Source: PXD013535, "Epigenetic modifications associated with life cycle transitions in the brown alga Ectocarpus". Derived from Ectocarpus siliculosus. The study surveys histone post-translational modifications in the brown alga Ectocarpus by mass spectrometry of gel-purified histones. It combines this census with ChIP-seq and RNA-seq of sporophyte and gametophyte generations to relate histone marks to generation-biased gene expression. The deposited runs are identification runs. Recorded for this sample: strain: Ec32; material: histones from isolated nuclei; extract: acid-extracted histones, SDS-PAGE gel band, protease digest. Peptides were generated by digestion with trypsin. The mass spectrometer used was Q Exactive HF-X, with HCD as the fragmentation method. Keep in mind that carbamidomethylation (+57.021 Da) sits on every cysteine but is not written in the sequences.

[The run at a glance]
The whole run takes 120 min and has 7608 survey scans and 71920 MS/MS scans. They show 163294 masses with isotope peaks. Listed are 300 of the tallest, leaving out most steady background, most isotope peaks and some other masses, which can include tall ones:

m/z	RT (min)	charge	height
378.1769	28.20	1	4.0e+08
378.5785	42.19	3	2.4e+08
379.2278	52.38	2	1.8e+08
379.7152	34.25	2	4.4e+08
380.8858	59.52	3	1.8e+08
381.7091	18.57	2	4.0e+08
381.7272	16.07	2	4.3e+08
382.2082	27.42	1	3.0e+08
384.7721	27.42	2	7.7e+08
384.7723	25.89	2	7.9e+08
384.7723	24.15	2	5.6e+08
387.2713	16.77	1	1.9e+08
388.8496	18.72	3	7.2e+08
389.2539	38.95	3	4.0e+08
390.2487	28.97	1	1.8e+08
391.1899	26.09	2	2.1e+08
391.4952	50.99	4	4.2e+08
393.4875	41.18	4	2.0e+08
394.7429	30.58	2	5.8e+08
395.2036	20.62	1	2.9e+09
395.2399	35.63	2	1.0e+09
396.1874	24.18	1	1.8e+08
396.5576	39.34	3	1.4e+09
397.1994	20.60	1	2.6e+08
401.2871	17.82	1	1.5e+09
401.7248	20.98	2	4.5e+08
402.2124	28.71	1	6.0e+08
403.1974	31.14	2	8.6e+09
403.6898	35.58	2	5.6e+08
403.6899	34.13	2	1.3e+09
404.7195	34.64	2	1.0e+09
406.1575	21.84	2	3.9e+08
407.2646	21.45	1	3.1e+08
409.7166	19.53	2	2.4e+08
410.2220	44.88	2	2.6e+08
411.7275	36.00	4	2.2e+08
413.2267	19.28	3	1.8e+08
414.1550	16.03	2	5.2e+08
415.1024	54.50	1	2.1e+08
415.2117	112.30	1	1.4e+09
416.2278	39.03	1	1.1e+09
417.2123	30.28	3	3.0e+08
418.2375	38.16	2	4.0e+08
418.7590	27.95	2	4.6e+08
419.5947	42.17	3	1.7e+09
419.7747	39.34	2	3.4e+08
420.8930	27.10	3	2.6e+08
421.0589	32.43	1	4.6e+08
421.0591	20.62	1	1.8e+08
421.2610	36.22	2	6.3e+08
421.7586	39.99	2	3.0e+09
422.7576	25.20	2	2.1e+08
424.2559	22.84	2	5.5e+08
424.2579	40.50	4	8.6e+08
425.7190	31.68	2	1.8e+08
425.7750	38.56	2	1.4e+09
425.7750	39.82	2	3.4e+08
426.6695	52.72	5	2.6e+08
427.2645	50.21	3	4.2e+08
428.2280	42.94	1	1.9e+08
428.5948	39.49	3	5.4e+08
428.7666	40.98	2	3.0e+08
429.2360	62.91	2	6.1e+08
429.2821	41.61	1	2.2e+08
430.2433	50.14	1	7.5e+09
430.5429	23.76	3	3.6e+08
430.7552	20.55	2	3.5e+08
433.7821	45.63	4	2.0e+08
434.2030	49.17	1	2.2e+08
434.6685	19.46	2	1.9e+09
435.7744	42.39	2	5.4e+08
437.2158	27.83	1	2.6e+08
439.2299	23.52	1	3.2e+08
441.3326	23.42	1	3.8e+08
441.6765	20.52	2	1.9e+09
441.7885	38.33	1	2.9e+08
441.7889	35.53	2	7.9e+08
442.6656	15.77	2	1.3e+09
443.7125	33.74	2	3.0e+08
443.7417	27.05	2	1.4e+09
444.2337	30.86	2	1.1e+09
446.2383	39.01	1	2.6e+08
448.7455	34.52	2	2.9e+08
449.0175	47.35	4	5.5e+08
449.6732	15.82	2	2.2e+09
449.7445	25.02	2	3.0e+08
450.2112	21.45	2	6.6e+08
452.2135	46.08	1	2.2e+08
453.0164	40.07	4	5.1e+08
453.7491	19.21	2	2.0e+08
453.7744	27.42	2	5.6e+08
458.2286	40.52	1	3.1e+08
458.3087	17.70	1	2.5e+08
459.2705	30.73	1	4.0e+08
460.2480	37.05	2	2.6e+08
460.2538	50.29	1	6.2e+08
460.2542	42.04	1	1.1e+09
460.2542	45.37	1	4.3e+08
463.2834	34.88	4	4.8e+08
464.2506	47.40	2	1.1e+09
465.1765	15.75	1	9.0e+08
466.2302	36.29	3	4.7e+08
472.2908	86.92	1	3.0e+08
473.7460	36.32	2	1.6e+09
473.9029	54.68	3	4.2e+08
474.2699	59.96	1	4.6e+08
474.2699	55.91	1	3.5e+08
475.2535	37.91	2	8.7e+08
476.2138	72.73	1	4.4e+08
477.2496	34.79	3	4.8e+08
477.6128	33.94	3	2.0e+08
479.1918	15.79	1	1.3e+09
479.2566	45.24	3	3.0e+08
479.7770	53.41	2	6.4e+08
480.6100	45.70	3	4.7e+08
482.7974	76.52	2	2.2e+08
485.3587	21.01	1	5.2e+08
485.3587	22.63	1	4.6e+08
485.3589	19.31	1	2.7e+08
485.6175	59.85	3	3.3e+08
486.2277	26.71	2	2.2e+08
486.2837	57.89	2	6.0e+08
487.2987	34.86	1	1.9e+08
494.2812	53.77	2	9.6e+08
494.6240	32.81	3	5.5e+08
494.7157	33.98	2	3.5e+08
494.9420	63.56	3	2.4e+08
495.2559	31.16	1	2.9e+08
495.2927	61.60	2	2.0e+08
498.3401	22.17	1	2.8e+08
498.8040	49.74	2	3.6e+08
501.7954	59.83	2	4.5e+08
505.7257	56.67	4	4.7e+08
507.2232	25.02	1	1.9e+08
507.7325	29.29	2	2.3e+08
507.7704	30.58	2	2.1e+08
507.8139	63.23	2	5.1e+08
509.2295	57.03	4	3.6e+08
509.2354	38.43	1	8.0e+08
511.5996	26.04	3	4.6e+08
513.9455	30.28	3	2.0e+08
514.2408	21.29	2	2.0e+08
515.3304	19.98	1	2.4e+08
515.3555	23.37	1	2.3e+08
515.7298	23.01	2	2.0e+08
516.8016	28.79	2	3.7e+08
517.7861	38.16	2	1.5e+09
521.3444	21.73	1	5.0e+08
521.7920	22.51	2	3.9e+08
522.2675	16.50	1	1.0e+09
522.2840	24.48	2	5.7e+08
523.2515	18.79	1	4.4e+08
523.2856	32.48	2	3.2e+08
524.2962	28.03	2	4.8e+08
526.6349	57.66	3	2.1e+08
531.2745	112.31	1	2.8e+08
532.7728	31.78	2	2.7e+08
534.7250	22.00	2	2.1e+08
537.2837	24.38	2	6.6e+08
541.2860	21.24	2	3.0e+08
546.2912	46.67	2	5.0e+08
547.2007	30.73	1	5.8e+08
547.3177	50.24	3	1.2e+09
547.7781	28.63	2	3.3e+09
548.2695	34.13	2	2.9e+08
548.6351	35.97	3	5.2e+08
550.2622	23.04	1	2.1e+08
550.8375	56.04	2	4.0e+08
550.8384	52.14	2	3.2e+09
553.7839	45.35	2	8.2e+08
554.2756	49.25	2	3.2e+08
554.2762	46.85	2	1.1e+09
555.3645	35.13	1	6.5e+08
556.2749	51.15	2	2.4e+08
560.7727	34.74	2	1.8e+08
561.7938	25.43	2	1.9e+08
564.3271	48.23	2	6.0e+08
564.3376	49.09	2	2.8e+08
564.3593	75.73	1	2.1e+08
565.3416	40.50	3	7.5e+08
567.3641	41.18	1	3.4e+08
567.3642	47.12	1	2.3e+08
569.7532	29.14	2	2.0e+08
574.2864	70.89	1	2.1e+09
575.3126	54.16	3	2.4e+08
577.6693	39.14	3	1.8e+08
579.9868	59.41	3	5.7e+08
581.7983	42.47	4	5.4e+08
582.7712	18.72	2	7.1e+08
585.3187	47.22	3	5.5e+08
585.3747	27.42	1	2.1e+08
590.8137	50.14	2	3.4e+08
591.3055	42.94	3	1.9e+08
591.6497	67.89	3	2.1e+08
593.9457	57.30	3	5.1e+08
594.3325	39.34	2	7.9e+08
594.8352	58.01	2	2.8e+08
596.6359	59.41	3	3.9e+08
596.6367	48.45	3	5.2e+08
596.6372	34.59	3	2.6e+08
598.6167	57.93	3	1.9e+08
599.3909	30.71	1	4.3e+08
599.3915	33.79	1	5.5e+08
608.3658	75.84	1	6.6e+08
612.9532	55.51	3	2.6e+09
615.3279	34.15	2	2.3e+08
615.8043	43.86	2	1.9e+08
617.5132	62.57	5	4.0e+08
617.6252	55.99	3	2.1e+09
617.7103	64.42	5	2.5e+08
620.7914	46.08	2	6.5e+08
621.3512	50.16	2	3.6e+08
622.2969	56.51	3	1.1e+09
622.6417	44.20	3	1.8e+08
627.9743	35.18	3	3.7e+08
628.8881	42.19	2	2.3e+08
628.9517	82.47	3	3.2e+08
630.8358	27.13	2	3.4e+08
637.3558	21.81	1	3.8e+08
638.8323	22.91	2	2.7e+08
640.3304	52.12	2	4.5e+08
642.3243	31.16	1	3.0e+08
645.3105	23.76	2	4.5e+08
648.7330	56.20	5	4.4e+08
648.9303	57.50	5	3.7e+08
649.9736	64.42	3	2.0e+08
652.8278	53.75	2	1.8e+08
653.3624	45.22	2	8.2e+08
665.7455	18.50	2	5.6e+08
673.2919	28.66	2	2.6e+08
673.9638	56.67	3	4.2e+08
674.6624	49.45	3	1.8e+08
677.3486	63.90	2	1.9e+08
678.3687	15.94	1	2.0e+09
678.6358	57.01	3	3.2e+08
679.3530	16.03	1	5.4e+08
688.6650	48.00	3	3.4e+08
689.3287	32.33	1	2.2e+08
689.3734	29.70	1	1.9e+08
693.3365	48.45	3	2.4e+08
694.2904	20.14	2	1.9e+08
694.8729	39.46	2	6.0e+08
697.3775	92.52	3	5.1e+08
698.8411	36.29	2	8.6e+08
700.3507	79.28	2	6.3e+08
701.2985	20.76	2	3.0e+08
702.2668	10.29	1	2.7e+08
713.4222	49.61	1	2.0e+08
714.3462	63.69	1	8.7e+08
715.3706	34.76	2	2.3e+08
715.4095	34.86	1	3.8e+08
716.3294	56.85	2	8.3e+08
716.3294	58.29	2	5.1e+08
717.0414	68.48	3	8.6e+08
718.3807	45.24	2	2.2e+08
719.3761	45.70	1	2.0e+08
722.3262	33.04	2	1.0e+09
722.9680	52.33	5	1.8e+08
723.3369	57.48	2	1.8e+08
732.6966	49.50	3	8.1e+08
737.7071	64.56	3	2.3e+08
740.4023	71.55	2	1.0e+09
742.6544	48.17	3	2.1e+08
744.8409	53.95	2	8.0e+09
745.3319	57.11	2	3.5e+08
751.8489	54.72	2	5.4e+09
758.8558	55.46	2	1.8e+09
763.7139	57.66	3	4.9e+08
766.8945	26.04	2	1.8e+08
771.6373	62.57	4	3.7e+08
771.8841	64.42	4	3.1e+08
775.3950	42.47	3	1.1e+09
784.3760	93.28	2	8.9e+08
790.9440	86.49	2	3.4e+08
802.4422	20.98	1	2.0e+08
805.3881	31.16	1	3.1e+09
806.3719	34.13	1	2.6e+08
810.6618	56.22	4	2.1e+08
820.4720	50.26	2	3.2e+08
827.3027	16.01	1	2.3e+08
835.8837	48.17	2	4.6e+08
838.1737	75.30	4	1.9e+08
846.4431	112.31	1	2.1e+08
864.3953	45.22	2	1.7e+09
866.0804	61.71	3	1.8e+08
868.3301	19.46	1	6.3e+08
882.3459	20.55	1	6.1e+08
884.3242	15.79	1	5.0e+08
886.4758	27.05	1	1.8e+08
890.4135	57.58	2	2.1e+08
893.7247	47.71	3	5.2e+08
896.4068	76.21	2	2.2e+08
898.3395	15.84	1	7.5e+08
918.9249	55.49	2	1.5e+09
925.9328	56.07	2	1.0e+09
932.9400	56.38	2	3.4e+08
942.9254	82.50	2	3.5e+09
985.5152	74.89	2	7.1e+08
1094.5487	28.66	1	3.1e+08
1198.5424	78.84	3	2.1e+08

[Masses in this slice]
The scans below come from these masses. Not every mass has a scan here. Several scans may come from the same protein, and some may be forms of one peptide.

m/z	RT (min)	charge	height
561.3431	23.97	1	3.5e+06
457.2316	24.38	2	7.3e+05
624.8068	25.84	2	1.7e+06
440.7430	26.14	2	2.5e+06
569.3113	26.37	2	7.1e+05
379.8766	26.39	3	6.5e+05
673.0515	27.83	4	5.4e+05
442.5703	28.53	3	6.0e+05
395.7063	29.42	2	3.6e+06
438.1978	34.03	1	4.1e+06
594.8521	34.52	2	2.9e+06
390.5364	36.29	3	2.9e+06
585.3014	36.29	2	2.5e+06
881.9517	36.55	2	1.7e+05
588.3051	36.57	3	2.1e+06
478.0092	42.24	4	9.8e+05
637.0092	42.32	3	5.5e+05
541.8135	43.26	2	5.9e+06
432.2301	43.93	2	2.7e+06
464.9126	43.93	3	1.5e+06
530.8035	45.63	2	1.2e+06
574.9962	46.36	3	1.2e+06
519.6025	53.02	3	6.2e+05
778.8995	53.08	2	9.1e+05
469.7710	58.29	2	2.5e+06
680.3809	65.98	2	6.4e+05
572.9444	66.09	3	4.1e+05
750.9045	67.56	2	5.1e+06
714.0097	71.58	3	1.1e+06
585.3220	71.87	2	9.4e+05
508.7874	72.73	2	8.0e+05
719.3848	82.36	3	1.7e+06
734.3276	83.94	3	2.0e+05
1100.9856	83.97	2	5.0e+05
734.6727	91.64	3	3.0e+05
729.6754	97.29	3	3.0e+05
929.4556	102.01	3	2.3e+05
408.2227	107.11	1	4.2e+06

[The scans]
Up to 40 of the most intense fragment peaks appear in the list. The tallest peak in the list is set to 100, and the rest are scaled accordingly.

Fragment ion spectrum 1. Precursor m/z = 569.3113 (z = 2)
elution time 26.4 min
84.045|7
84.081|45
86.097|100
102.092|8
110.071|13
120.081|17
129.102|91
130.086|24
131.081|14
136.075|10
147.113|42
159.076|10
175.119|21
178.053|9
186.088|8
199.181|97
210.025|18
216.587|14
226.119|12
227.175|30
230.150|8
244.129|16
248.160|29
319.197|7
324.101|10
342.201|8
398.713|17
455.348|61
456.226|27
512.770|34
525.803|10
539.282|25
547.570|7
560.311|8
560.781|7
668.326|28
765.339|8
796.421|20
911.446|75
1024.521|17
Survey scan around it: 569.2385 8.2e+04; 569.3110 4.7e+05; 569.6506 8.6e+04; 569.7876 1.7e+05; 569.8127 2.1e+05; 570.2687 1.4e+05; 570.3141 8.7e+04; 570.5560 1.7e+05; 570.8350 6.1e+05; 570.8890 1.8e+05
Interpreted peaks:
84.05 → imm. E-18
84.08 → imm. K-17
86.10 → imm. L/I
129.10 → y1-18
130.09 → y1-17
136.08 → imm. Y
147.11 → y1
199.18 → a2
227.18 → b2
230.15 → y2-18
244.13 → DK internal
248.16 → y2
319.20 → y3
342.20 → b3
398.71 → y7(2+)
456.23 → y8(2+)
512.77 → y9(2+)
539.28 → y5
560.31 → prec-18(2+)
668.33 → y6
796.42 → y7
911.45 → y8
1024.52 → y9
Best hit: LLDKEGYATK
Estimated probability: 0.99
Next best: none

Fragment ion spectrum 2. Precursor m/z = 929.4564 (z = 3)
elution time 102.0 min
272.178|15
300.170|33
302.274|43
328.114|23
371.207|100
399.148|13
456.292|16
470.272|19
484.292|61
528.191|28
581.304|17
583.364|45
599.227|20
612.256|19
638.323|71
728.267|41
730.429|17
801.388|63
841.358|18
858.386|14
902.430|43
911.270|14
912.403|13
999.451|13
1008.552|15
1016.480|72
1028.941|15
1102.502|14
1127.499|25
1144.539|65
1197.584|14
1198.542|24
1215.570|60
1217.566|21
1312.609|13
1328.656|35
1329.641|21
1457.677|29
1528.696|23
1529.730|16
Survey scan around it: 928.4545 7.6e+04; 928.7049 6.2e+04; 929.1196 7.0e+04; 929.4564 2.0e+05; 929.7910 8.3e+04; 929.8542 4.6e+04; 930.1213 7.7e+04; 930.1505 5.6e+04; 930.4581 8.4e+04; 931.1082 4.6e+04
Interpreted peaks:
272.18 → LW-28 internal
300.17 → LW internal
328.11 → PDD internal
371.21 → b3
399.15 → PDDA internal
484.29 → b4
528.19 → PDDAE internal
581.30 → y5
583.36 → b5
599.23 → PDDAEA internal
638.32 → y6
730.43 → b6
801.39 → y7
902.43 → y8
999.45 → y9-17
1016.48 → y9
1127.50 → y10-17
1144.54 → y10
1197.58 → y11-18
1198.54 → y11-17
1215.57 → y11
1328.66 → b12
1457.68 → b13
Best hit: ALWLVFPDDAEAELAQNTYGGTTFR picked at isotope +1
Estimated probability: 0.99
Next best: none

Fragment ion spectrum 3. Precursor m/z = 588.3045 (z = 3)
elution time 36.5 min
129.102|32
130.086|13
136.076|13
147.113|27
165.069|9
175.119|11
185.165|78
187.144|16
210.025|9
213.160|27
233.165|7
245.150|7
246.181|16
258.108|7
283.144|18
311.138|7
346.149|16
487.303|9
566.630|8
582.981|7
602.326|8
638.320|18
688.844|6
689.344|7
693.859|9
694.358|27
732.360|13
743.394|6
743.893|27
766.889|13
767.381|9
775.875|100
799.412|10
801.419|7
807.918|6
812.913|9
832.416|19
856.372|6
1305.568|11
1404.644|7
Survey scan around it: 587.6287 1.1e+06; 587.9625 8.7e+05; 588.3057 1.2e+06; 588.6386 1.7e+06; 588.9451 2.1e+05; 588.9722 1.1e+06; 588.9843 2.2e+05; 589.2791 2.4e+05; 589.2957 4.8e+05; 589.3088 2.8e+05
Interpreted peaks:
129.10 → y1-18
130.09 → y1-17
136.08 → imm. Y
147.11 → y1
185.17 → a2
213.16 → b2
246.18 → y2
638.32 → y11(2+)
688.84 → y12(2+)
689.34 → y12(2+) isotope
732.36 → y13(2+)
775.88 → y14(2+)
832.42 → y15(2+)
Best hit: VLSSTPDRPDYNTAVK
Estimated probability: 0.90
Next best: none

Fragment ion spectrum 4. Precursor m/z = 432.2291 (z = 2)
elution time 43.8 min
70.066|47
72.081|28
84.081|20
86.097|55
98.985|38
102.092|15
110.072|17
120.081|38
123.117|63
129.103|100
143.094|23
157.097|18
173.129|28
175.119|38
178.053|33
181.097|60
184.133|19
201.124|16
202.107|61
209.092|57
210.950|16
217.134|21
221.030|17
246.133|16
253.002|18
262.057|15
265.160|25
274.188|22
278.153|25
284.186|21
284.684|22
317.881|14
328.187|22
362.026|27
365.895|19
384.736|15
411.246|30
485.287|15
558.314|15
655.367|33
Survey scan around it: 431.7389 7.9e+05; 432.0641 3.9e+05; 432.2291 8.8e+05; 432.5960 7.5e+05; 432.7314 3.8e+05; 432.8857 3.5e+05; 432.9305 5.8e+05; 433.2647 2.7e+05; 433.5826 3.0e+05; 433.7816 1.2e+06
Interpreted peaks:
70.07 → imm. P
72.08 → imm. V
110.07 → imm. H
120.08 → imm. F
175.12 → y1
181.10 → a2
209.09 → b2
274.19 → y2
278.15 → a3
328.19 → y5(2+)
411.25 → y3
558.31 → y4
655.37 → y5
Best hit: [Gln->pyro-Glu]-QPPFHVR
Estimated probability: 0.99
Next best: none

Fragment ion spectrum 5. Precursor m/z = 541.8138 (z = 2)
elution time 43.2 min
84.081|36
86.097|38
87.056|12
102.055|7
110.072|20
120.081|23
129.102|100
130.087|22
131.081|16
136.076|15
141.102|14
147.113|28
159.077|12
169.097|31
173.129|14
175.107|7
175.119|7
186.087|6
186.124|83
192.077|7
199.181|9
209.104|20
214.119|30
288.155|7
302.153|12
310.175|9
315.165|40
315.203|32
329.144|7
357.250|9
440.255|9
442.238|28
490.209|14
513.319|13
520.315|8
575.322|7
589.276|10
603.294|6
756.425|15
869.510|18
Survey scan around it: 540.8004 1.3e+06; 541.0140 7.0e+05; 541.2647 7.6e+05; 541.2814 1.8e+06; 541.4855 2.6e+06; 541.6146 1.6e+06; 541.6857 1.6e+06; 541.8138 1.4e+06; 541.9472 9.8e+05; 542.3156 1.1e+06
Interpreted peaks:
84.08 → imm. K-17
86.10 → imm. L/I
87.06 → a1
102.06 → imm. E
129.10 → y1-18
130.09 → y1-17
147.11 → y1
186.12 → a2
214.12 → b2
310.18 → b3-17
315.20 → y3
329.14 → AEQ internal
756.43 → y7
869.51 → y8
Best hit: NVLAEQIPAK
Estimated probability: 0.90
Next best: none

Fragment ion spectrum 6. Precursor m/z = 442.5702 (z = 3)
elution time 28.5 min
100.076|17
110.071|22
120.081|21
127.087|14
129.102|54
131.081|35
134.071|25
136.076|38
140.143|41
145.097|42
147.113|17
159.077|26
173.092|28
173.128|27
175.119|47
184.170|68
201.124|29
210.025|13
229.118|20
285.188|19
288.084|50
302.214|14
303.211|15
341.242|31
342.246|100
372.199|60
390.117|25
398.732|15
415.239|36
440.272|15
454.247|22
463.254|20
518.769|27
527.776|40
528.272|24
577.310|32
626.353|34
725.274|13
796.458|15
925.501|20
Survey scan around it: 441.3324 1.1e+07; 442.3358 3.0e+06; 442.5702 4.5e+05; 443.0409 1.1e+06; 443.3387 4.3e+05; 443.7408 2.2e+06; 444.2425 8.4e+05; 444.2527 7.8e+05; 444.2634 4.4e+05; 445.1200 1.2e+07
Interpreted peaks:
110.07 → imm. H
145.10 → a2
173.09 → b2
175.12 → y1
303.21 → y2
398.73 → y6(2+)
440.27 → y3
454.25 → y7-18(2+)
463.25 → y7(2+)
518.77 → y8-18(2+)
527.78 → y8(2+)
577.31 → y9(2+)
626.35 → y4
796.46 → y6
925.50 → y7
Best hit: ATVEEGIWHKR
Estimated probability: 0.99
Next best: none

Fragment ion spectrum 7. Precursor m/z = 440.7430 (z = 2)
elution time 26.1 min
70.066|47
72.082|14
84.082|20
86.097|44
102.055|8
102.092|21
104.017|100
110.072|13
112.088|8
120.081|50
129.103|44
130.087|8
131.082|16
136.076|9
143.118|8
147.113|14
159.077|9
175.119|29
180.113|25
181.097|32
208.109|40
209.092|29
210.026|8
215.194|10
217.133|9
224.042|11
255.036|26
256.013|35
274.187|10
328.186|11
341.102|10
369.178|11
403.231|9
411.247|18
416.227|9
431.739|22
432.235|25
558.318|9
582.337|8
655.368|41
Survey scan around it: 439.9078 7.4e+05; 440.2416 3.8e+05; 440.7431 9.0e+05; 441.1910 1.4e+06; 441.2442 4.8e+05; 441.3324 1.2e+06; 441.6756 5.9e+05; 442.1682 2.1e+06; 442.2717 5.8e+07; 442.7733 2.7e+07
Against scan 4, the neutral mass is about 17.03 Da heavier. Shared peaks include scan 4's y1, y2, y3, y4, y5 and y5(2+).
Interpreted peaks:
70.07 → imm. P
72.08 → imm. V
110.07 → imm. H
112.09 → imm. R-17
120.08 → imm. F
175.12 → y1
208.11 → b2-18
209.09 → b2-17
274.19 → y2
328.19 → y5(2+)
411.25 → y3
431.74 → prec-18(2+)
432.24 → prec-17(2+)
558.32 → y4
655.37 → y5
Best hit: QPPFHVR
Estimated probability: 0.98
Next best: none

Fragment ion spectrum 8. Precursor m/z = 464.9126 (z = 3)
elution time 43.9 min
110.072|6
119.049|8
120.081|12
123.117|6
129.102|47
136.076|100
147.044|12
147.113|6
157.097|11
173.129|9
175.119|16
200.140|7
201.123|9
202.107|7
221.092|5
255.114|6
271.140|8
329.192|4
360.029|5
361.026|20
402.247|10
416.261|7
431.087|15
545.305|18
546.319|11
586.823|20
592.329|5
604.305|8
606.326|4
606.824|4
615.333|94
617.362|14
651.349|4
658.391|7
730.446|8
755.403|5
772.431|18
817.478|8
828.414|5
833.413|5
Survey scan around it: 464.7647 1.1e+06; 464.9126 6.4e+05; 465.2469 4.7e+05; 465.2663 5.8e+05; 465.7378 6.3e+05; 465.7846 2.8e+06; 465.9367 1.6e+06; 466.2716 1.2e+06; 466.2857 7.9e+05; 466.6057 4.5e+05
Interpreted peaks:
136.08 → imm. Y
173.13 → IS-28 internal
175.12 → y1
201.12 → IS internal
221.09 → b2
402.25 → y3
586.82 → y10(2+)
604.31 → y5
606.33 → y11-18(2+)
606.82 → y11-17(2+)
615.33 → y11(2+)
828.41 → y7-18
Best hit: YGGLREISDNIR
Estimated probability: 0.90
Next best: none

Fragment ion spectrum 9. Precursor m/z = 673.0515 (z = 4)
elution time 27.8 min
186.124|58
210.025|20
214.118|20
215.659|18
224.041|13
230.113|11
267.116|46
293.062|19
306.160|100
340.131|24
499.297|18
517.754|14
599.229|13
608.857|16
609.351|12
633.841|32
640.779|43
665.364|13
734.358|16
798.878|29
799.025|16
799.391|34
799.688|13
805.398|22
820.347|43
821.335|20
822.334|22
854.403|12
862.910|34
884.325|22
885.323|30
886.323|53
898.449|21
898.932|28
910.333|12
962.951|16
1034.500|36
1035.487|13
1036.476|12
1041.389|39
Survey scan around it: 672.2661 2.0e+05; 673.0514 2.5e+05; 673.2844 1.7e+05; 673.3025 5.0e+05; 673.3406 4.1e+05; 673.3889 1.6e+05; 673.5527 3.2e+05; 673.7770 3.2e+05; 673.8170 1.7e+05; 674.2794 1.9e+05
Interpreted peaks:
186.12 → a2
214.12 → b2
734.36 → y13(2+)
798.88 → y14(2+)
854.40 → y15-17(2+)
862.91 → y15(2+)
898.45 → y16(2+)
962.95 → y17(2+)
1036.48 → y18(2+)
Best hit: NVQEM[Oxidation]M[Oxidation]EAQEEGREYTGTSRPSK
Estimated probability: 0.90
Next best: none

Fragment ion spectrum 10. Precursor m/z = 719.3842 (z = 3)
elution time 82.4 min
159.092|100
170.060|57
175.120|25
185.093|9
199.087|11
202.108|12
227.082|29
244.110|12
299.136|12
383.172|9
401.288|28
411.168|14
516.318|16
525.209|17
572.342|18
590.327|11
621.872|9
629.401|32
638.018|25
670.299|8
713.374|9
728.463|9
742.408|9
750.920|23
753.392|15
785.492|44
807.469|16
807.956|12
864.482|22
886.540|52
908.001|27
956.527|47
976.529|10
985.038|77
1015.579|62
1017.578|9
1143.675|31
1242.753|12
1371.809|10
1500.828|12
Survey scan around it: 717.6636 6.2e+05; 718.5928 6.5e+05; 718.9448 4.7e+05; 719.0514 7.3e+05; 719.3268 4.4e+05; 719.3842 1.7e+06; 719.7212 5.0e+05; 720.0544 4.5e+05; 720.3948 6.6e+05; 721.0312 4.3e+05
Interpreted peaks:
159.09 → imm. W
175.12 → y1
185.09 → PS internal
244.11 → b2
299.14 → PSN internal
401.29 → y3
516.32 → y4
525.21 → b5-17
572.34 → y10(2+)
621.87 → y11(2+)
629.40 → y5
638.02 → y17(3+)
713.37 → prec-17(3+)
728.46 → y6
742.41 → y13-17(2+)
750.92 → y13(2+)
785.49 → y7
807.47 → y14(2+)
864.48 → y15(2+)
886.54 → y8
908.00 → y16(2+)
956.53 → y17(2+)
976.53 → y18-17(2+)
985.04 → y18(2+)
1015.58 → y9
1143.68 → y10
1242.75 → y11
1371.81 → y12
1500.83 → y13
Best hit: WGPSNIEEVKETGVLDLLR picked at isotope +1
Estimated probability: 0.99
Next best: none

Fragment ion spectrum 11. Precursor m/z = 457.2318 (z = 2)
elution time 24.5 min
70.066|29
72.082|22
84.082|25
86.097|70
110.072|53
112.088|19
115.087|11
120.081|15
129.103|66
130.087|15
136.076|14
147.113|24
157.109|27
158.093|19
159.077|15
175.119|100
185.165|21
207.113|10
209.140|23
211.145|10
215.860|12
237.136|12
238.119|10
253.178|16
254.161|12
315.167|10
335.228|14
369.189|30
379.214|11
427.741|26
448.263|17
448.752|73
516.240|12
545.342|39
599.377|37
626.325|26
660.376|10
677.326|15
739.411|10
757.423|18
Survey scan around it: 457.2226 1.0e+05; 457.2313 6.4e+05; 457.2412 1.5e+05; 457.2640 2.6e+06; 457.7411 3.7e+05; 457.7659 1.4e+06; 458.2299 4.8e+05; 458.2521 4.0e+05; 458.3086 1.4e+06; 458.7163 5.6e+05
Interpreted peaks:
72.08 → imm. V
86.10 → imm. L/I
110.07 → imm. H
112.09 → imm. R-17
157.11 → y1-18
158.09 → y1-17
175.12 → y1
209.14 → a2
237.14 → b2
677.33 → y5
Best hit: HVEEMIR
Estimated probability: 0.80
Next best: something unlisted (prob. 0.20)
Likely co-fragmented peptide: RPDGSLIR (2+, m/z 457.26): b2 254.16, b3 369.19, y5 545.34, b6 626.33, b7 739.41, y7 757.42

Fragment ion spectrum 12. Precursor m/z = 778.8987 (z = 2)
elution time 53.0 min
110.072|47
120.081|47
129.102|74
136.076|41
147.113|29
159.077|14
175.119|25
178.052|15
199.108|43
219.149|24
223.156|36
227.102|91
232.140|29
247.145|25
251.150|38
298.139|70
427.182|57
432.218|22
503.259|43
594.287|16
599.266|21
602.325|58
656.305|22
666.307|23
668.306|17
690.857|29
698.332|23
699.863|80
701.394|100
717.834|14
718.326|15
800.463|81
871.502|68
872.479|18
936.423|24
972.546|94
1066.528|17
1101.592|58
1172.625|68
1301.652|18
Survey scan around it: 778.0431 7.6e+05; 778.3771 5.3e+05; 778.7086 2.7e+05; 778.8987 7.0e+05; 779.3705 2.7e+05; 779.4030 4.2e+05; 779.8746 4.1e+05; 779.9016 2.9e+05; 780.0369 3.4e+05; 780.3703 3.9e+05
Interpreted peaks:
159.08 → b2
175.12 → y1
199.11 → PE-28 internal
227.10 → PE internal
232.14 → y2
298.14 → PEA internal
427.18 → PEAE internal
432.22 → y4
503.26 → y5
599.27 → PEAETA internal
602.33 → y6
690.86 → y14-18(2+)
699.86 → y14(2+)
701.39 → y7
800.46 → y8
871.50 → y9
972.55 → y10
1101.59 → y11
1172.63 → y12
Best hit: ASPEAETAVVVAAEGR
Estimated probability: 0.99
Next best: none

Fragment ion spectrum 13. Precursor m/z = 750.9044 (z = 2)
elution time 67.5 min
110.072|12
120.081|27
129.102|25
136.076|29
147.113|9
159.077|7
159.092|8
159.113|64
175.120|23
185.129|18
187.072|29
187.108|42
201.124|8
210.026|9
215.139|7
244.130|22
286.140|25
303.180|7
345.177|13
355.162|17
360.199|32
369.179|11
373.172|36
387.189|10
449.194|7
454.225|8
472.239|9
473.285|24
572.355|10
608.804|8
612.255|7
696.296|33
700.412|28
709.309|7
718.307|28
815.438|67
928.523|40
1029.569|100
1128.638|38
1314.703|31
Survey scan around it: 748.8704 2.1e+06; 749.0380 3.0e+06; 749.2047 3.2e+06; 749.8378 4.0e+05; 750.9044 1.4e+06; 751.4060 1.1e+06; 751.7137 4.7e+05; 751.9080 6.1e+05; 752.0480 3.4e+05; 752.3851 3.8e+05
Interpreted peaks:
159.08 → GE-28 internal
159.11 → a2
175.12 → y1
187.07 → GE internal
187.11 → b2
201.12 → VT internal
215.14 → TI internal
244.13 → b3
286.14 → VGE internal
303.18 → y3
345.18 → a4
355.16 → b4-18
360.20 → y4
373.17 → b4
387.19 → GEVT internal
454.23 → b5-18
472.24 → b5
473.29 → y5
572.36 → y6
700.41 → y7
815.44 → y8
928.52 → y9
1029.57 → y10
1128.64 → y11
1314.70 → y13
Best hit: SVGEVTIDQVIGGAR
Estimated probability: 0.99
Next best: none

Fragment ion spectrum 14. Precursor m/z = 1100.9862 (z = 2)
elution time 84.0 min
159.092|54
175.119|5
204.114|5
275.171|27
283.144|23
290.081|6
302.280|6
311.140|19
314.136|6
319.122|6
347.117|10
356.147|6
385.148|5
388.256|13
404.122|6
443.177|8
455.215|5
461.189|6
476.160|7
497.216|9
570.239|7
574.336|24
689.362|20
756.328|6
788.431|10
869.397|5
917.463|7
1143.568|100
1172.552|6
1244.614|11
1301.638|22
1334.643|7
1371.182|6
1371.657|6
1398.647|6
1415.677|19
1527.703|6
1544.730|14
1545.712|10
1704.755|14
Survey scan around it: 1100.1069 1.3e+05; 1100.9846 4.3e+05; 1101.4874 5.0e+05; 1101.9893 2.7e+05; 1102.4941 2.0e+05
Interpreted peaks:
159.09 → imm. W
275.17 → y3
283.14 → a2
290.08 → CE internal
311.14 → b2
319.12 → WC-28 internal
347.12 → WC internal
356.15 → PEE internal
388.26 → y4
404.12 → CEN internal
455.22 → PEEV internal
476.16 → WCE internal
497.22 → b3
570.24 → PEEVD internal
574.34 → y5
689.36 → y6
788.43 → y7
917.46 → y8
1143.57 → y10
1244.61 → y11
1301.64 → y12
1398.65 → y13-17
1415.68 → y13
1527.70 → y14-17
1544.73 → y14
1704.76 → y15
Best hit: FYWCENGTPEEVDWLGAK
Estimated probability: 0.99
Next best: none

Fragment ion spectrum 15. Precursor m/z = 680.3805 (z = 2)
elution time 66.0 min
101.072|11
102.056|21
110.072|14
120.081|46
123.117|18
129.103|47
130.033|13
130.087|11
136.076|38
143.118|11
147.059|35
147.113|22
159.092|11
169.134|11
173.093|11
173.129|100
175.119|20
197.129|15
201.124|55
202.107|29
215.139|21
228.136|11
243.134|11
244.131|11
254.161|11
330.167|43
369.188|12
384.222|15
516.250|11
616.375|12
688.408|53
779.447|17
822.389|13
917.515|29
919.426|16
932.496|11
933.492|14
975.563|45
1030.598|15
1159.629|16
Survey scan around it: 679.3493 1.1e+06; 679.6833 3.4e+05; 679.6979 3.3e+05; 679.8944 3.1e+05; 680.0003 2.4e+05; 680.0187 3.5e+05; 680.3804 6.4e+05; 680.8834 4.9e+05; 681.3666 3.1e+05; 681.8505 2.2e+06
Interpreted peaks:
101.07 → imm. Q
102.06 → imm. E
129.10 → y1-18
130.09 → y1-17
147.11 → y1
173.13 → a2
201.12 → b2
330.17 → b3
688.41 → y6
917.52 → y8
1030.60 → y9
1159.63 → y10
Best hit: SIEITQPMTVLK
Estimated probability: 0.90
Next best: none

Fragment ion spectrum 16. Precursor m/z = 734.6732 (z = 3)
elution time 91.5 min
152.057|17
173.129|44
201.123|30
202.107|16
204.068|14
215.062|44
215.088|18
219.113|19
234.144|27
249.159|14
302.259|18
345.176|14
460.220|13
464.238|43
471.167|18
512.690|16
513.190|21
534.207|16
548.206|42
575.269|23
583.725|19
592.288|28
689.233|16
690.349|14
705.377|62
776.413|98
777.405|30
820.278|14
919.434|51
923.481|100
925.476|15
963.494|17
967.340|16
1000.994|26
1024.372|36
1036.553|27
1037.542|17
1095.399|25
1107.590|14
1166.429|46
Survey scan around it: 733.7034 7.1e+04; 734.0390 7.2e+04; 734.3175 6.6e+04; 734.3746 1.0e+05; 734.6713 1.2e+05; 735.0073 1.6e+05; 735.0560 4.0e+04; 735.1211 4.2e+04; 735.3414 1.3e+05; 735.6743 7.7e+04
Interpreted peaks:
219.11 → FA internal
234.14 → y2
345.18 → y3-18
464.24 → y4
471.17 → b4
512.69 → b9(2+)
548.21 → b10(2+)
575.27 → y5-17
583.73 → b11(2+)
592.29 → y5
689.23 → b6
705.38 → y6
776.41 → y7
820.28 → b7
923.48 → y8
967.34 → b8
1024.37 → b9
1036.55 → y9
1095.40 → b10
1107.59 → y10
1166.43 → b11
Best hit: DM[Oxidation]HAMSMFGAALFALQTESK
Estimated probability: 0.85
Next best: DMHAM[Oxidation]SMFGAALFALQTESK (prob. 0.10)
The doubt is over which residue is modified.

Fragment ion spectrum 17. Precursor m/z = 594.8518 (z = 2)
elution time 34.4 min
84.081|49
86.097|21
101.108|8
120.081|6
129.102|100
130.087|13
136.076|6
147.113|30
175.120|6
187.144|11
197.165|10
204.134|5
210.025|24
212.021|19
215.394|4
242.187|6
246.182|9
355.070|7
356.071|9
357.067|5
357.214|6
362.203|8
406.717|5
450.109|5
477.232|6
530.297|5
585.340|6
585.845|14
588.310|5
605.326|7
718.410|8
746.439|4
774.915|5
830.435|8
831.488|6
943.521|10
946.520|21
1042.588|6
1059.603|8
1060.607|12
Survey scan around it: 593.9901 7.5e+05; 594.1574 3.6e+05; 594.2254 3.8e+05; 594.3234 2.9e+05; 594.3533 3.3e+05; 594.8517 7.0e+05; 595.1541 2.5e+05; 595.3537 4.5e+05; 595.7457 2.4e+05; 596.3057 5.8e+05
Interpreted peaks:
84.08 → imm. K-17
86.10 → imm. L/I
101.11 → a1
129.10 → y1-18
130.09 → y1-17
147.11 → y1
246.18 → y2
406.72 → b10-18(2+)
530.30 → b6
585.85 → prec-18(2+)
746.44 → y8
830.44 → b10
943.52 → b11
1042.59 → b12
1060.61 → y12
Best hit: KGGSLSAASALVK
Estimated probability: 0.99
Next best: none

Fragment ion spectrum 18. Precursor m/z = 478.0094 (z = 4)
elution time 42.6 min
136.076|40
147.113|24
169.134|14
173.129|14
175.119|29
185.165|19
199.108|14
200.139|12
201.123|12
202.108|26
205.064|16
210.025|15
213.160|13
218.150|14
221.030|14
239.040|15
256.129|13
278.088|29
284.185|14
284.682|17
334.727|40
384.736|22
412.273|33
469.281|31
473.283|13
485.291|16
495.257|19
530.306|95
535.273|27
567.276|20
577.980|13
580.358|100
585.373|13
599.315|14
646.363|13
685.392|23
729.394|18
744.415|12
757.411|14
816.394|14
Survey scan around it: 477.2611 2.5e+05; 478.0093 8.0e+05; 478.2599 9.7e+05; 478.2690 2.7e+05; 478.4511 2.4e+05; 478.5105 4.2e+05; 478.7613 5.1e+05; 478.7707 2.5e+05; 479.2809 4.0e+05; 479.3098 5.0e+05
Interpreted peaks:
147.11 → y1
185.17 → a2
213.16 → b2
535.27 → y11-64(2+)
567.28 → y11(2+)
580.36 → b5
599.32 → y17(3+)
Best hit: IVRPNPVGM[Oxidation]LGHM[Oxidation]LGTGK
Estimated probability: 0.90
Next best: none

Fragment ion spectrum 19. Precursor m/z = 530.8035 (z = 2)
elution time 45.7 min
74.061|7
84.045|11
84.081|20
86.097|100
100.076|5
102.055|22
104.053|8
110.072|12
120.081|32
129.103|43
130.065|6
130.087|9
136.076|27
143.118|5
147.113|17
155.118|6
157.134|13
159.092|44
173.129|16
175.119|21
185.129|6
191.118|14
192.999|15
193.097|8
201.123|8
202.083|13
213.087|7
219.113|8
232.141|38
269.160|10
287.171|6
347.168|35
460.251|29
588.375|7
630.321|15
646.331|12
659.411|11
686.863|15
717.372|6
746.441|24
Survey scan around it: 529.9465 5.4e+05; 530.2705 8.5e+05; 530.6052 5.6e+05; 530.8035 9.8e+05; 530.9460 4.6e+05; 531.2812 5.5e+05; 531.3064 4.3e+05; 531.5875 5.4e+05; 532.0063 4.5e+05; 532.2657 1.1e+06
Interpreted peaks:
84.08 → imm. K-17
86.10 → imm. L/I
129.10 → y1-18
130.09 → y1-17
147.11 → y1
202.08 → b3
588.38 → y6
659.41 → y7
746.44 → y8
Best hit: GGSLSAASALVK
Estimated probability: 0.90
Next best: none

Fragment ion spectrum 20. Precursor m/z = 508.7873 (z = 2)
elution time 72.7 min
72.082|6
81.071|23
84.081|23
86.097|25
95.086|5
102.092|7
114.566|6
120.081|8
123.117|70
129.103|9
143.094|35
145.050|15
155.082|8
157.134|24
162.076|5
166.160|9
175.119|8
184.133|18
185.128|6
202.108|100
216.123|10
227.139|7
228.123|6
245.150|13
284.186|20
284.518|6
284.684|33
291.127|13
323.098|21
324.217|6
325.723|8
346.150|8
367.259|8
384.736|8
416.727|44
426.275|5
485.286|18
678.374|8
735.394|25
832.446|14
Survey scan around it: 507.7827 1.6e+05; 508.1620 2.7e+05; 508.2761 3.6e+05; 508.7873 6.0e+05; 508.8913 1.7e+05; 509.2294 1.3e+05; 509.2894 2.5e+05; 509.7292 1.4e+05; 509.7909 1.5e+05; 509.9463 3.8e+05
Interpreted peaks:
86.10 → imm. L/I
120.08 → imm. F
157.13 → a2
175.12 → y1
185.13 → b2
416.73 → y7(2+)
678.37 → y5
735.39 → y6
832.45 → y7
Best hit: ALPGGWIFR
Estimated probability: 0.99
Next best: none

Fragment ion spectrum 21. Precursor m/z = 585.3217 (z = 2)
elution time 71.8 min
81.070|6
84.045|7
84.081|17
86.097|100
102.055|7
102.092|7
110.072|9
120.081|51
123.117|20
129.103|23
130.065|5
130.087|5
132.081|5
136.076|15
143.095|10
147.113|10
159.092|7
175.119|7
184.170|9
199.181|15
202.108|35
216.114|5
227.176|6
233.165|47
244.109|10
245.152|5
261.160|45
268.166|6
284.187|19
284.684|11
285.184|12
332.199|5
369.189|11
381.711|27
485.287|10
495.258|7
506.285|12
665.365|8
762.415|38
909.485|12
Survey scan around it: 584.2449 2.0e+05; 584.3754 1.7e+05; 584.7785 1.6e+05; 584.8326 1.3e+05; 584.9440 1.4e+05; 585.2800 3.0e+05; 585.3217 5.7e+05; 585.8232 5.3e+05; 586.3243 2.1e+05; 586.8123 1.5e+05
Interpreted peaks:
84.08 → imm. K-17
86.10 → imm. L/I
120.08 → imm. F
129.10 → y1-18
130.09 → y1-17
136.08 → imm. Y
147.11 → y1
233.17 → a2
261.16 → b2
268.17 → PGL internal
381.71 → y7(2+)
495.26 → y4
665.37 → y6
762.42 → y7
909.49 → y8
Best hit: IFFPGLYNAK
Estimated probability: 0.99
Next best: none

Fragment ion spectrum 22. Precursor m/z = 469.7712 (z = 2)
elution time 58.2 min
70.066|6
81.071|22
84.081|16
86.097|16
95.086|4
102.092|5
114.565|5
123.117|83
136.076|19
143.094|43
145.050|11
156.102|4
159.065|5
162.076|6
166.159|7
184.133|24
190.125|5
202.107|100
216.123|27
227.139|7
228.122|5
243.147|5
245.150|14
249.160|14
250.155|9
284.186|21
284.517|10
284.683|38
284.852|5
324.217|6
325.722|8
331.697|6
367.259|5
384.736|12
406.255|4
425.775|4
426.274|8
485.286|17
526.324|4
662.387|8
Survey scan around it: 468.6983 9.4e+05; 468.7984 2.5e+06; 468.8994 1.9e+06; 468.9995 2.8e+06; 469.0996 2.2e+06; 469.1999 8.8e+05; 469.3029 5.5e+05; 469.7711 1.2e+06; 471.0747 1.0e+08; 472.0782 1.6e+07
Interpreted peaks:
70.07 → imm. P
84.08 → imm. K-17
86.10 → imm. L/I
136.08 → imm. Y
249.16 → a2
331.70 → y6(2+)
662.39 → y6
Best hit: IYPFSIAK
Estimated probability: 0.60
Next best: something unlisted (prob. 0.40)

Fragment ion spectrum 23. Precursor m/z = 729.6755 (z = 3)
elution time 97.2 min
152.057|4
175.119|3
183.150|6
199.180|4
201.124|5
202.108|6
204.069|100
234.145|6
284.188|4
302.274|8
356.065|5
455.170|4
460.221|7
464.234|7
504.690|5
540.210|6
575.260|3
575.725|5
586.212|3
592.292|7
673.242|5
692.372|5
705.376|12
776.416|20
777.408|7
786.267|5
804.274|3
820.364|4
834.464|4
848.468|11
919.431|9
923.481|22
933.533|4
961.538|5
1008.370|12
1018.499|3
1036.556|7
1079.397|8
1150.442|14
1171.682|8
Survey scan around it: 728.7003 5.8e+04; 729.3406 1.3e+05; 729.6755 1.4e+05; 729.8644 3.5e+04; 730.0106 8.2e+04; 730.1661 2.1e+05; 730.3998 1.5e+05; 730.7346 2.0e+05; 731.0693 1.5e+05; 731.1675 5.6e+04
Interpreted peaks:
234.15 → y2
455.17 → b4
464.23 → y4
504.69 → b9(2+)
540.21 → b10(2+)
575.26 → y5-17
575.73 → b11(2+)
586.21 → b5
592.29 → y5
673.24 → b6
705.38 → y6
776.42 → y7
786.27 → b7-18
804.27 → b7
923.48 → y8
1008.37 → b9
1036.56 → y9
1079.40 → b10
1150.44 → b11
Best hit: DMHAMSMFGAALFALQTESK picked at isotope +1
Estimated probability: 0.99
Next best: none

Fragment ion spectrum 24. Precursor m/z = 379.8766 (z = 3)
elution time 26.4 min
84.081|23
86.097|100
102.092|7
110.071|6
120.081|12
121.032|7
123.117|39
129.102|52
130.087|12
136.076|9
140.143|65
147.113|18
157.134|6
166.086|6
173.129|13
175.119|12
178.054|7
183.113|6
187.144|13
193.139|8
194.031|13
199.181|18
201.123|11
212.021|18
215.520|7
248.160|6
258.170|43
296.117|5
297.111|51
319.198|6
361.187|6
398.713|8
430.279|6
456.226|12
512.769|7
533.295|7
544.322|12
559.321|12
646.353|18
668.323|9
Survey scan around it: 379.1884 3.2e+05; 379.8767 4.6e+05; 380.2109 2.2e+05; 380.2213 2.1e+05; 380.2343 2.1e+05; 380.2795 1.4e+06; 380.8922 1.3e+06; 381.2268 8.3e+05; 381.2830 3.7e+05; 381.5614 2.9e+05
The same neutral mass as scan 1, in a different charge state and at about the same time. Shared peaks include that scan's y1, y2, y3, y6, y7(2+), y8(2+) and y9(2+).
Interpreted peaks:
84.08 → imm. K-17
86.10 → imm. L/I
129.10 → y1-18
130.09 → y1-17
136.08 → imm. Y
147.11 → y1
199.18 → a2
248.16 → y2
319.20 → y3
398.71 → y7(2+)
456.23 → y8(2+)
512.77 → y9(2+)
668.32 → y6
Best hit: LLDKEGYATK
Estimated probability: 0.99
Next best: none

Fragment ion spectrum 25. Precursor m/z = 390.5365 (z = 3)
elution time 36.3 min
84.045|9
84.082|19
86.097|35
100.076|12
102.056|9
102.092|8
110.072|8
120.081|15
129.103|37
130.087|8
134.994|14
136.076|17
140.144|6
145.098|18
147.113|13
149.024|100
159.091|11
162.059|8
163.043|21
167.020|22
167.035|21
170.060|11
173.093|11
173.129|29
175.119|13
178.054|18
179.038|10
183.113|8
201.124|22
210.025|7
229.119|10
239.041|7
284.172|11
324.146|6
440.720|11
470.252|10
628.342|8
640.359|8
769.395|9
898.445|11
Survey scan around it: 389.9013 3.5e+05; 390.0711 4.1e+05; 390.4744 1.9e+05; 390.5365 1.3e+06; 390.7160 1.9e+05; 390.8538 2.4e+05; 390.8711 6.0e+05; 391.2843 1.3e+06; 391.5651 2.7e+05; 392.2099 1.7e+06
Compared with scan 6, the neutral mass is about 156.10 Da lighter. Recurring here: that scan's b2. Shifted by that mass: scan 6's y2 to 147.11 (y1 here), y3 to 284.17 (y2 here), y4 to 470.25 (y3 here), y6 to 640.36 (y5 here), y7 to 769.40 (y6 here).
Interpreted peaks:
84.05 → imm. E-18
84.08 → imm. K-17
86.10 → imm. L/I
102.06 → imm. E
110.07 → imm. H
129.10 → y1-18
130.09 → y1-17
145.10 → a2
147.11 → y1
159.09 → imm. W
173.09 → b2
284.17 → y2
440.72 → y7-18(2+)
470.25 → y3
640.36 → y5
769.40 → y6
898.45 → y7
Best hit: ATVEEGIWHK
Estimated probability: 0.99
Next best: none

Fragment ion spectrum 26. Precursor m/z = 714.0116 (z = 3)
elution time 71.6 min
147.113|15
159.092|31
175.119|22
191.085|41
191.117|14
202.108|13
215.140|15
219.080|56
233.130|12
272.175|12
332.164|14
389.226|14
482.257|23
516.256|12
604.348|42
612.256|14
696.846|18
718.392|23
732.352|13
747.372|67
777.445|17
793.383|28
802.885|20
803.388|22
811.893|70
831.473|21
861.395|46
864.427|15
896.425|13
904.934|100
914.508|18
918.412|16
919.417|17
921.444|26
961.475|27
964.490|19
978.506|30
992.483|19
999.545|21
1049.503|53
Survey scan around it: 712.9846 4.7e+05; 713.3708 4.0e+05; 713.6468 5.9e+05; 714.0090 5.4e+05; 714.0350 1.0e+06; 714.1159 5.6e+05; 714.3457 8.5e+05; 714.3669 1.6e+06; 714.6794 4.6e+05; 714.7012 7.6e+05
Interpreted peaks:
159.09 → imm. W
175.12 → y1
191.09 → a2
219.08 → b2
332.16 → b3
389.23 → y6(2+)
482.26 → y8(2+)
696.85 → y12(2+)
747.37 → y13(2+)
777.45 → y6
802.89 → y14-18(2+)
803.39 → y14-17(2+)
811.89 → y14(2+)
896.43 → y15-17(2+)
904.93 → y15(2+)
961.48 → y16(2+)
Best hit: SMIWETSNLDADEGIRFR
Estimated probability: 0.90
Next best: none

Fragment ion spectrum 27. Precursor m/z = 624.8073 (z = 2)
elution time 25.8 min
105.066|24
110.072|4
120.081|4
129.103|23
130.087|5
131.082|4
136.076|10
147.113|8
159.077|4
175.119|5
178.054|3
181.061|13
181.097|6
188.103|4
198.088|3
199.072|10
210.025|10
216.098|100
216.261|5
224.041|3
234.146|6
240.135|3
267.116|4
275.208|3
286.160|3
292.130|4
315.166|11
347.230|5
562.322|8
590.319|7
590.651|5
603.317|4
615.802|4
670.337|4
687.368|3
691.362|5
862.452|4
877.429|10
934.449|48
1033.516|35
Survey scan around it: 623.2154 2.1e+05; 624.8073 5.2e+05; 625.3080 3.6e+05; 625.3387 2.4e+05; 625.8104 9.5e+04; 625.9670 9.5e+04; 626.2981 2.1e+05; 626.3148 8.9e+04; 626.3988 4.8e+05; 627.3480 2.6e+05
Interpreted peaks:
129.10 → y1-18
130.09 → y1-17
147.11 → y1
188.10 → a2
198.09 → b2-18
199.07 → b2-17
216.10 → b2
234.15 → y2
315.17 → b3
347.23 → y3
562.32 → y5
615.80 → prec-18(2+)
691.36 → y6
877.43 → y8
934.45 → y9
1033.52 → y10
Best hit: SQVGGEESQLSK
Estimated probability: 0.99
Next best: none

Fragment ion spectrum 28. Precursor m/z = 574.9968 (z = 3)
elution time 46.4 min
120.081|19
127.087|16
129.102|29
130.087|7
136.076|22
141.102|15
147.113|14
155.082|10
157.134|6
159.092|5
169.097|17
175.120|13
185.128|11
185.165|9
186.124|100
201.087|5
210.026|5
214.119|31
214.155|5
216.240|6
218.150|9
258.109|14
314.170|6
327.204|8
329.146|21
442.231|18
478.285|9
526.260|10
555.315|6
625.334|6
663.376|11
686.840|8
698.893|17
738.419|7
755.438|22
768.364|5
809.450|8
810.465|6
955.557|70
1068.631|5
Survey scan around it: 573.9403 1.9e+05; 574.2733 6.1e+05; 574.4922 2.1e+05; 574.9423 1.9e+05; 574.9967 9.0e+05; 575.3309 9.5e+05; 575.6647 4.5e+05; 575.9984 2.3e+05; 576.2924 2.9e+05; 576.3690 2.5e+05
Compared with scan 5, the neutral mass is about 640.36 Da heavier. The peaks in common include that scan's b2 and y1. Moved by the same mass: scan 5's y3 to 955.56 (y9 here).
Interpreted peaks:
129.10 → y1-18
130.09 → y1-17
141.10 → PA-28 internal
147.11 → y1
157.13 → LA-28 internal
169.10 → PA internal
185.13 → LA internal
186.12 → a2
201.09 → AE internal
214.12 → b2
218.15 → y2
258.11 → EQ internal
314.17 → LAE internal
327.20 → b3
329.15 → AEQ internal
442.23 → LAEQ internal
478.29 → y9(2+)
625.33 → PAKQAE internal
663.38 → y12(2+)
698.89 → y13(2+)
755.44 → y14(2+)
955.56 → y9
Best hit: NVLAEQIPAKQAELAK
Estimated probability: 0.90
Next best: none

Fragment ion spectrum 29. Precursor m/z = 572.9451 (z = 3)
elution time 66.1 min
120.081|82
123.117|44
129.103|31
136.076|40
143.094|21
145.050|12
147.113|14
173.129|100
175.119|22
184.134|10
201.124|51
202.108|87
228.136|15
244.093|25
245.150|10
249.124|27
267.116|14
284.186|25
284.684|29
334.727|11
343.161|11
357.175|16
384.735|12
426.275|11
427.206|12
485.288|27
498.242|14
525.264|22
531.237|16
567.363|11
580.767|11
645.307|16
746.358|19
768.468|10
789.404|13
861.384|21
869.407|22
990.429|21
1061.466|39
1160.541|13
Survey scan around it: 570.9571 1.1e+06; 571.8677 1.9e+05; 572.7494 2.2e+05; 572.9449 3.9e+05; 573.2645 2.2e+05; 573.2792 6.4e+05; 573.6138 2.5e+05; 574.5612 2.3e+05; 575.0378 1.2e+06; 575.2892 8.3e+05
Interpreted peaks:
120.08 → imm. F
173.13 → a2
175.12 → y1
201.12 → b2
228.14 → LN internal
244.09 → NE internal
249.12 → TF internal
343.16 → NEV internal
357.18 → LNE internal
427.21 → y3
498.24 → y4
531.24 → y9(2+)
580.77 → y10(2+)
645.31 → y5
746.36 → y6
861.38 → y7
990.43 → y8
1061.47 → y9
1160.54 → y10
Best hit: SLLNEVAEDTFAHDR
Estimated probability: 0.99
Next best: none

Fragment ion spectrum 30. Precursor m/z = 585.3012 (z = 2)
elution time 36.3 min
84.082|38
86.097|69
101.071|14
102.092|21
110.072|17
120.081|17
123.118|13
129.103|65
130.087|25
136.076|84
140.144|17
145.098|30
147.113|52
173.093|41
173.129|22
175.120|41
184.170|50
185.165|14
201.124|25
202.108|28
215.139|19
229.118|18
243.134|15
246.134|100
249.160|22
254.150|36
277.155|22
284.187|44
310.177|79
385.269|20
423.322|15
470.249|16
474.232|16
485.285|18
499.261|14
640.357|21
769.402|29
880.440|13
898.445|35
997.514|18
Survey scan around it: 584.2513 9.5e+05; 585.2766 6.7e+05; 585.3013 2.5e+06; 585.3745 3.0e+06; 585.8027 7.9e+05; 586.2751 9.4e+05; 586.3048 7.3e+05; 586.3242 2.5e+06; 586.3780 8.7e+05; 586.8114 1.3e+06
The same neutral mass as scan 25, in a different charge state and at about the same time. Recurring here: scan 25's b2, y1, y3, y5, y6 and y7.
Interpreted peaks:
84.08 → imm. K-17
86.10 → imm. L/I
110.07 → imm. H
129.10 → y1-18
130.09 → y1-17
145.10 → a2
147.11 → y1
173.09 → b2
254.15 → b3-18
470.25 → y3
499.26 → y8(2+)
640.36 → y5
769.40 → y6
880.44 → y7-18
898.45 → y7
997.51 → y8
Best hit: ATVEEGIWHK
Estimated probability: 0.99
Next best: none

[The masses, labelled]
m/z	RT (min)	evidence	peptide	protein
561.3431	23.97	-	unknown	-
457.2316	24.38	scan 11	HVEEMIR (uncertain)	Citrate synthase (D8LKC6), if the peptide is right
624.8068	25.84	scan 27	SQVGGEESQLSK	Uncharacterized protein (D7FKB3)
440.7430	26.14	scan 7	QPPFHVR	Uncharacterized protein (D7FKB3)
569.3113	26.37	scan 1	LLDKEGYATK	NAD(P)-binding domain-containing protein (D8LIZ7)
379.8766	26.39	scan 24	LLDKEGYATK	NAD(P)-binding domain-containing protein (D8LIZ7)
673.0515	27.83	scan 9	NVQEM[Oxidation]M[Oxidation]EAQEEGREYTGTSRPSK	Uncharacterized protein (D7FKB3)
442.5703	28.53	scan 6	ATVEEGIWHKR	Uncharacterized protein (D7FKB3)
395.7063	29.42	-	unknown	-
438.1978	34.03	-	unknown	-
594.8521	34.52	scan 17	KGGSLSAASALVK	SMP-LTD domain-containing protein (D7FQL6)
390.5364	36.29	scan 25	ATVEEGIWHK	Uncharacterized protein (D7FKB3)
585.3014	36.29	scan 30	ATVEEGIWHK	Uncharacterized protein (D7FKB3)
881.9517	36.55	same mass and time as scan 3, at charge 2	VLSSTPDRPDYNTAVK	DUF1995 domain-containing protein (D7G8C6)
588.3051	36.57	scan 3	VLSSTPDRPDYNTAVK	DUF1995 domain-containing protein (D7G8C6)
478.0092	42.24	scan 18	IVRPNPVGM[Oxidation]LGHM[Oxidation]LGTGK	Uncharacterized protein (D7FKB3)
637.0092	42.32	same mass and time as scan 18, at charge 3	IVRPNPVGM[Oxidation]LGHM[Oxidation]LGTGK	Uncharacterized protein (D7FKB3)
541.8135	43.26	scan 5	NVLAEQIPAK	Citrate synthase (D8LKC6)
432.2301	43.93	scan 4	[Gln->pyro-Glu]-QPPFHVR	Uncharacterized protein (D7FKB3)
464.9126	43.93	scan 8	YGGLREISDNIR	Uncharacterized protein (D7FKB3)
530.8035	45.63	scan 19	GGSLSAASALVK	SMP-LTD domain-containing protein (D7FQL6)
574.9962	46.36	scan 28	NVLAEQIPAKQAELAK	Citrate synthase (D8LKC6)
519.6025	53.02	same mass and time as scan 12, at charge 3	ASPEAETAVVVAAEGR	SMP-LTD domain-containing protein (D7FQL6)
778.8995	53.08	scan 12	ASPEAETAVVVAAEGR	SMP-LTD domain-containing protein (D7FQL6)
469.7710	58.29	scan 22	IYPFSIAK (uncertain)	NAD(P)-binding domain-containing protein (D8LIZ7), if the peptide is right
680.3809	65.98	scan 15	SIEITQPMTVLK	Uncharacterized protein (D7FKB3)
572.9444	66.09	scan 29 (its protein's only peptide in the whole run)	SLLNEVAEDTFAHDR	ENTH domain-containing protein (D7FUU7) (rests on one peptide)
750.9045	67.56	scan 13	SVGEVTIDQVIGGAR	Citrate synthase (D8LKC6)
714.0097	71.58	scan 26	SMIWETSNLDADEGIRFR	Citrate synthase (D8LKC6)
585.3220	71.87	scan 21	IFFPGLYNAK	DUF1995 domain-containing protein (D7G8C6)
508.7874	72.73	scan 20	ALPGGWIFR	DUF1995 domain-containing protein (D7G8C6)
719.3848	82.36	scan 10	WGPSNIEEVKETGVLDLLR picked at isotope +1	Uncharacterized protein (D7FKB3)
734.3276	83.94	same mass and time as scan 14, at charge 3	FYWCENGTPEEVDWLGAK	NAD(P)-binding domain-containing protein (D8LIZ7)
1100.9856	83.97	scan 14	FYWCENGTPEEVDWLGAK	NAD(P)-binding domain-containing protein (D8LIZ7)
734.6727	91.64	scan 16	DM[Oxidation]HAMSMFGAALFALQTESK (site uncertain)	Citrate synthase (D8LKC6)
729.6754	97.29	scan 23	DMHAMSMFGAALFALQTESK picked at isotope +1	Citrate synthase (D8LKC6)
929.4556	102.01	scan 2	ALWLVFPDDAEAELAQNTYGGTTFR picked at isotope +1	DUF1995 domain-containing protein (D7G8C6)
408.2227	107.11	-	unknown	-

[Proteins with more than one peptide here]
- Scans 1, 14 and 24: 2 peptides of NAD(P)-binding domain-containing protein (Esi_0023_0146, D8LIZ7). These scans cover residues 87-96 and 177-194 of its 350 residues. Scan 22 may belong here too.
- Scans 2, 3, 20 and 21: 4 peptides of DUF1995 domain-containing protein (Esi_0088_0071, D7G8C6). These scans cover residues 143-167, 229-238, 253-261 and 287-302 of its 314 residues.
- Scans 4, 6, 7, 8, 9, 10, 15, 18, 25, 27 and 30: 9 peptides of Uncharacterized protein (Esi_0143_0009, D7FKB3). These scans cover residues 55-66, 74-85, 126-136, 145-169, 189-200, 209-231 and 234-252 of its 317 residues.
- Scans 5, 13, 16, 23, 26 and 28: 5 peptides of Citrate synthase (Esi_0292_0040, D8LKC6). These scans cover residues 31-46, 55-69, 73-90 and 157-176 of its 194 residues. Scan 11 may belong here too.
- Scans 12, 17 and 19: 3 peptides of SMP-LTD domain-containing protein (Esi_0203_0053, D7FQL6). These scans cover residues 967-982 and 1009-1021 of its 1061 residues.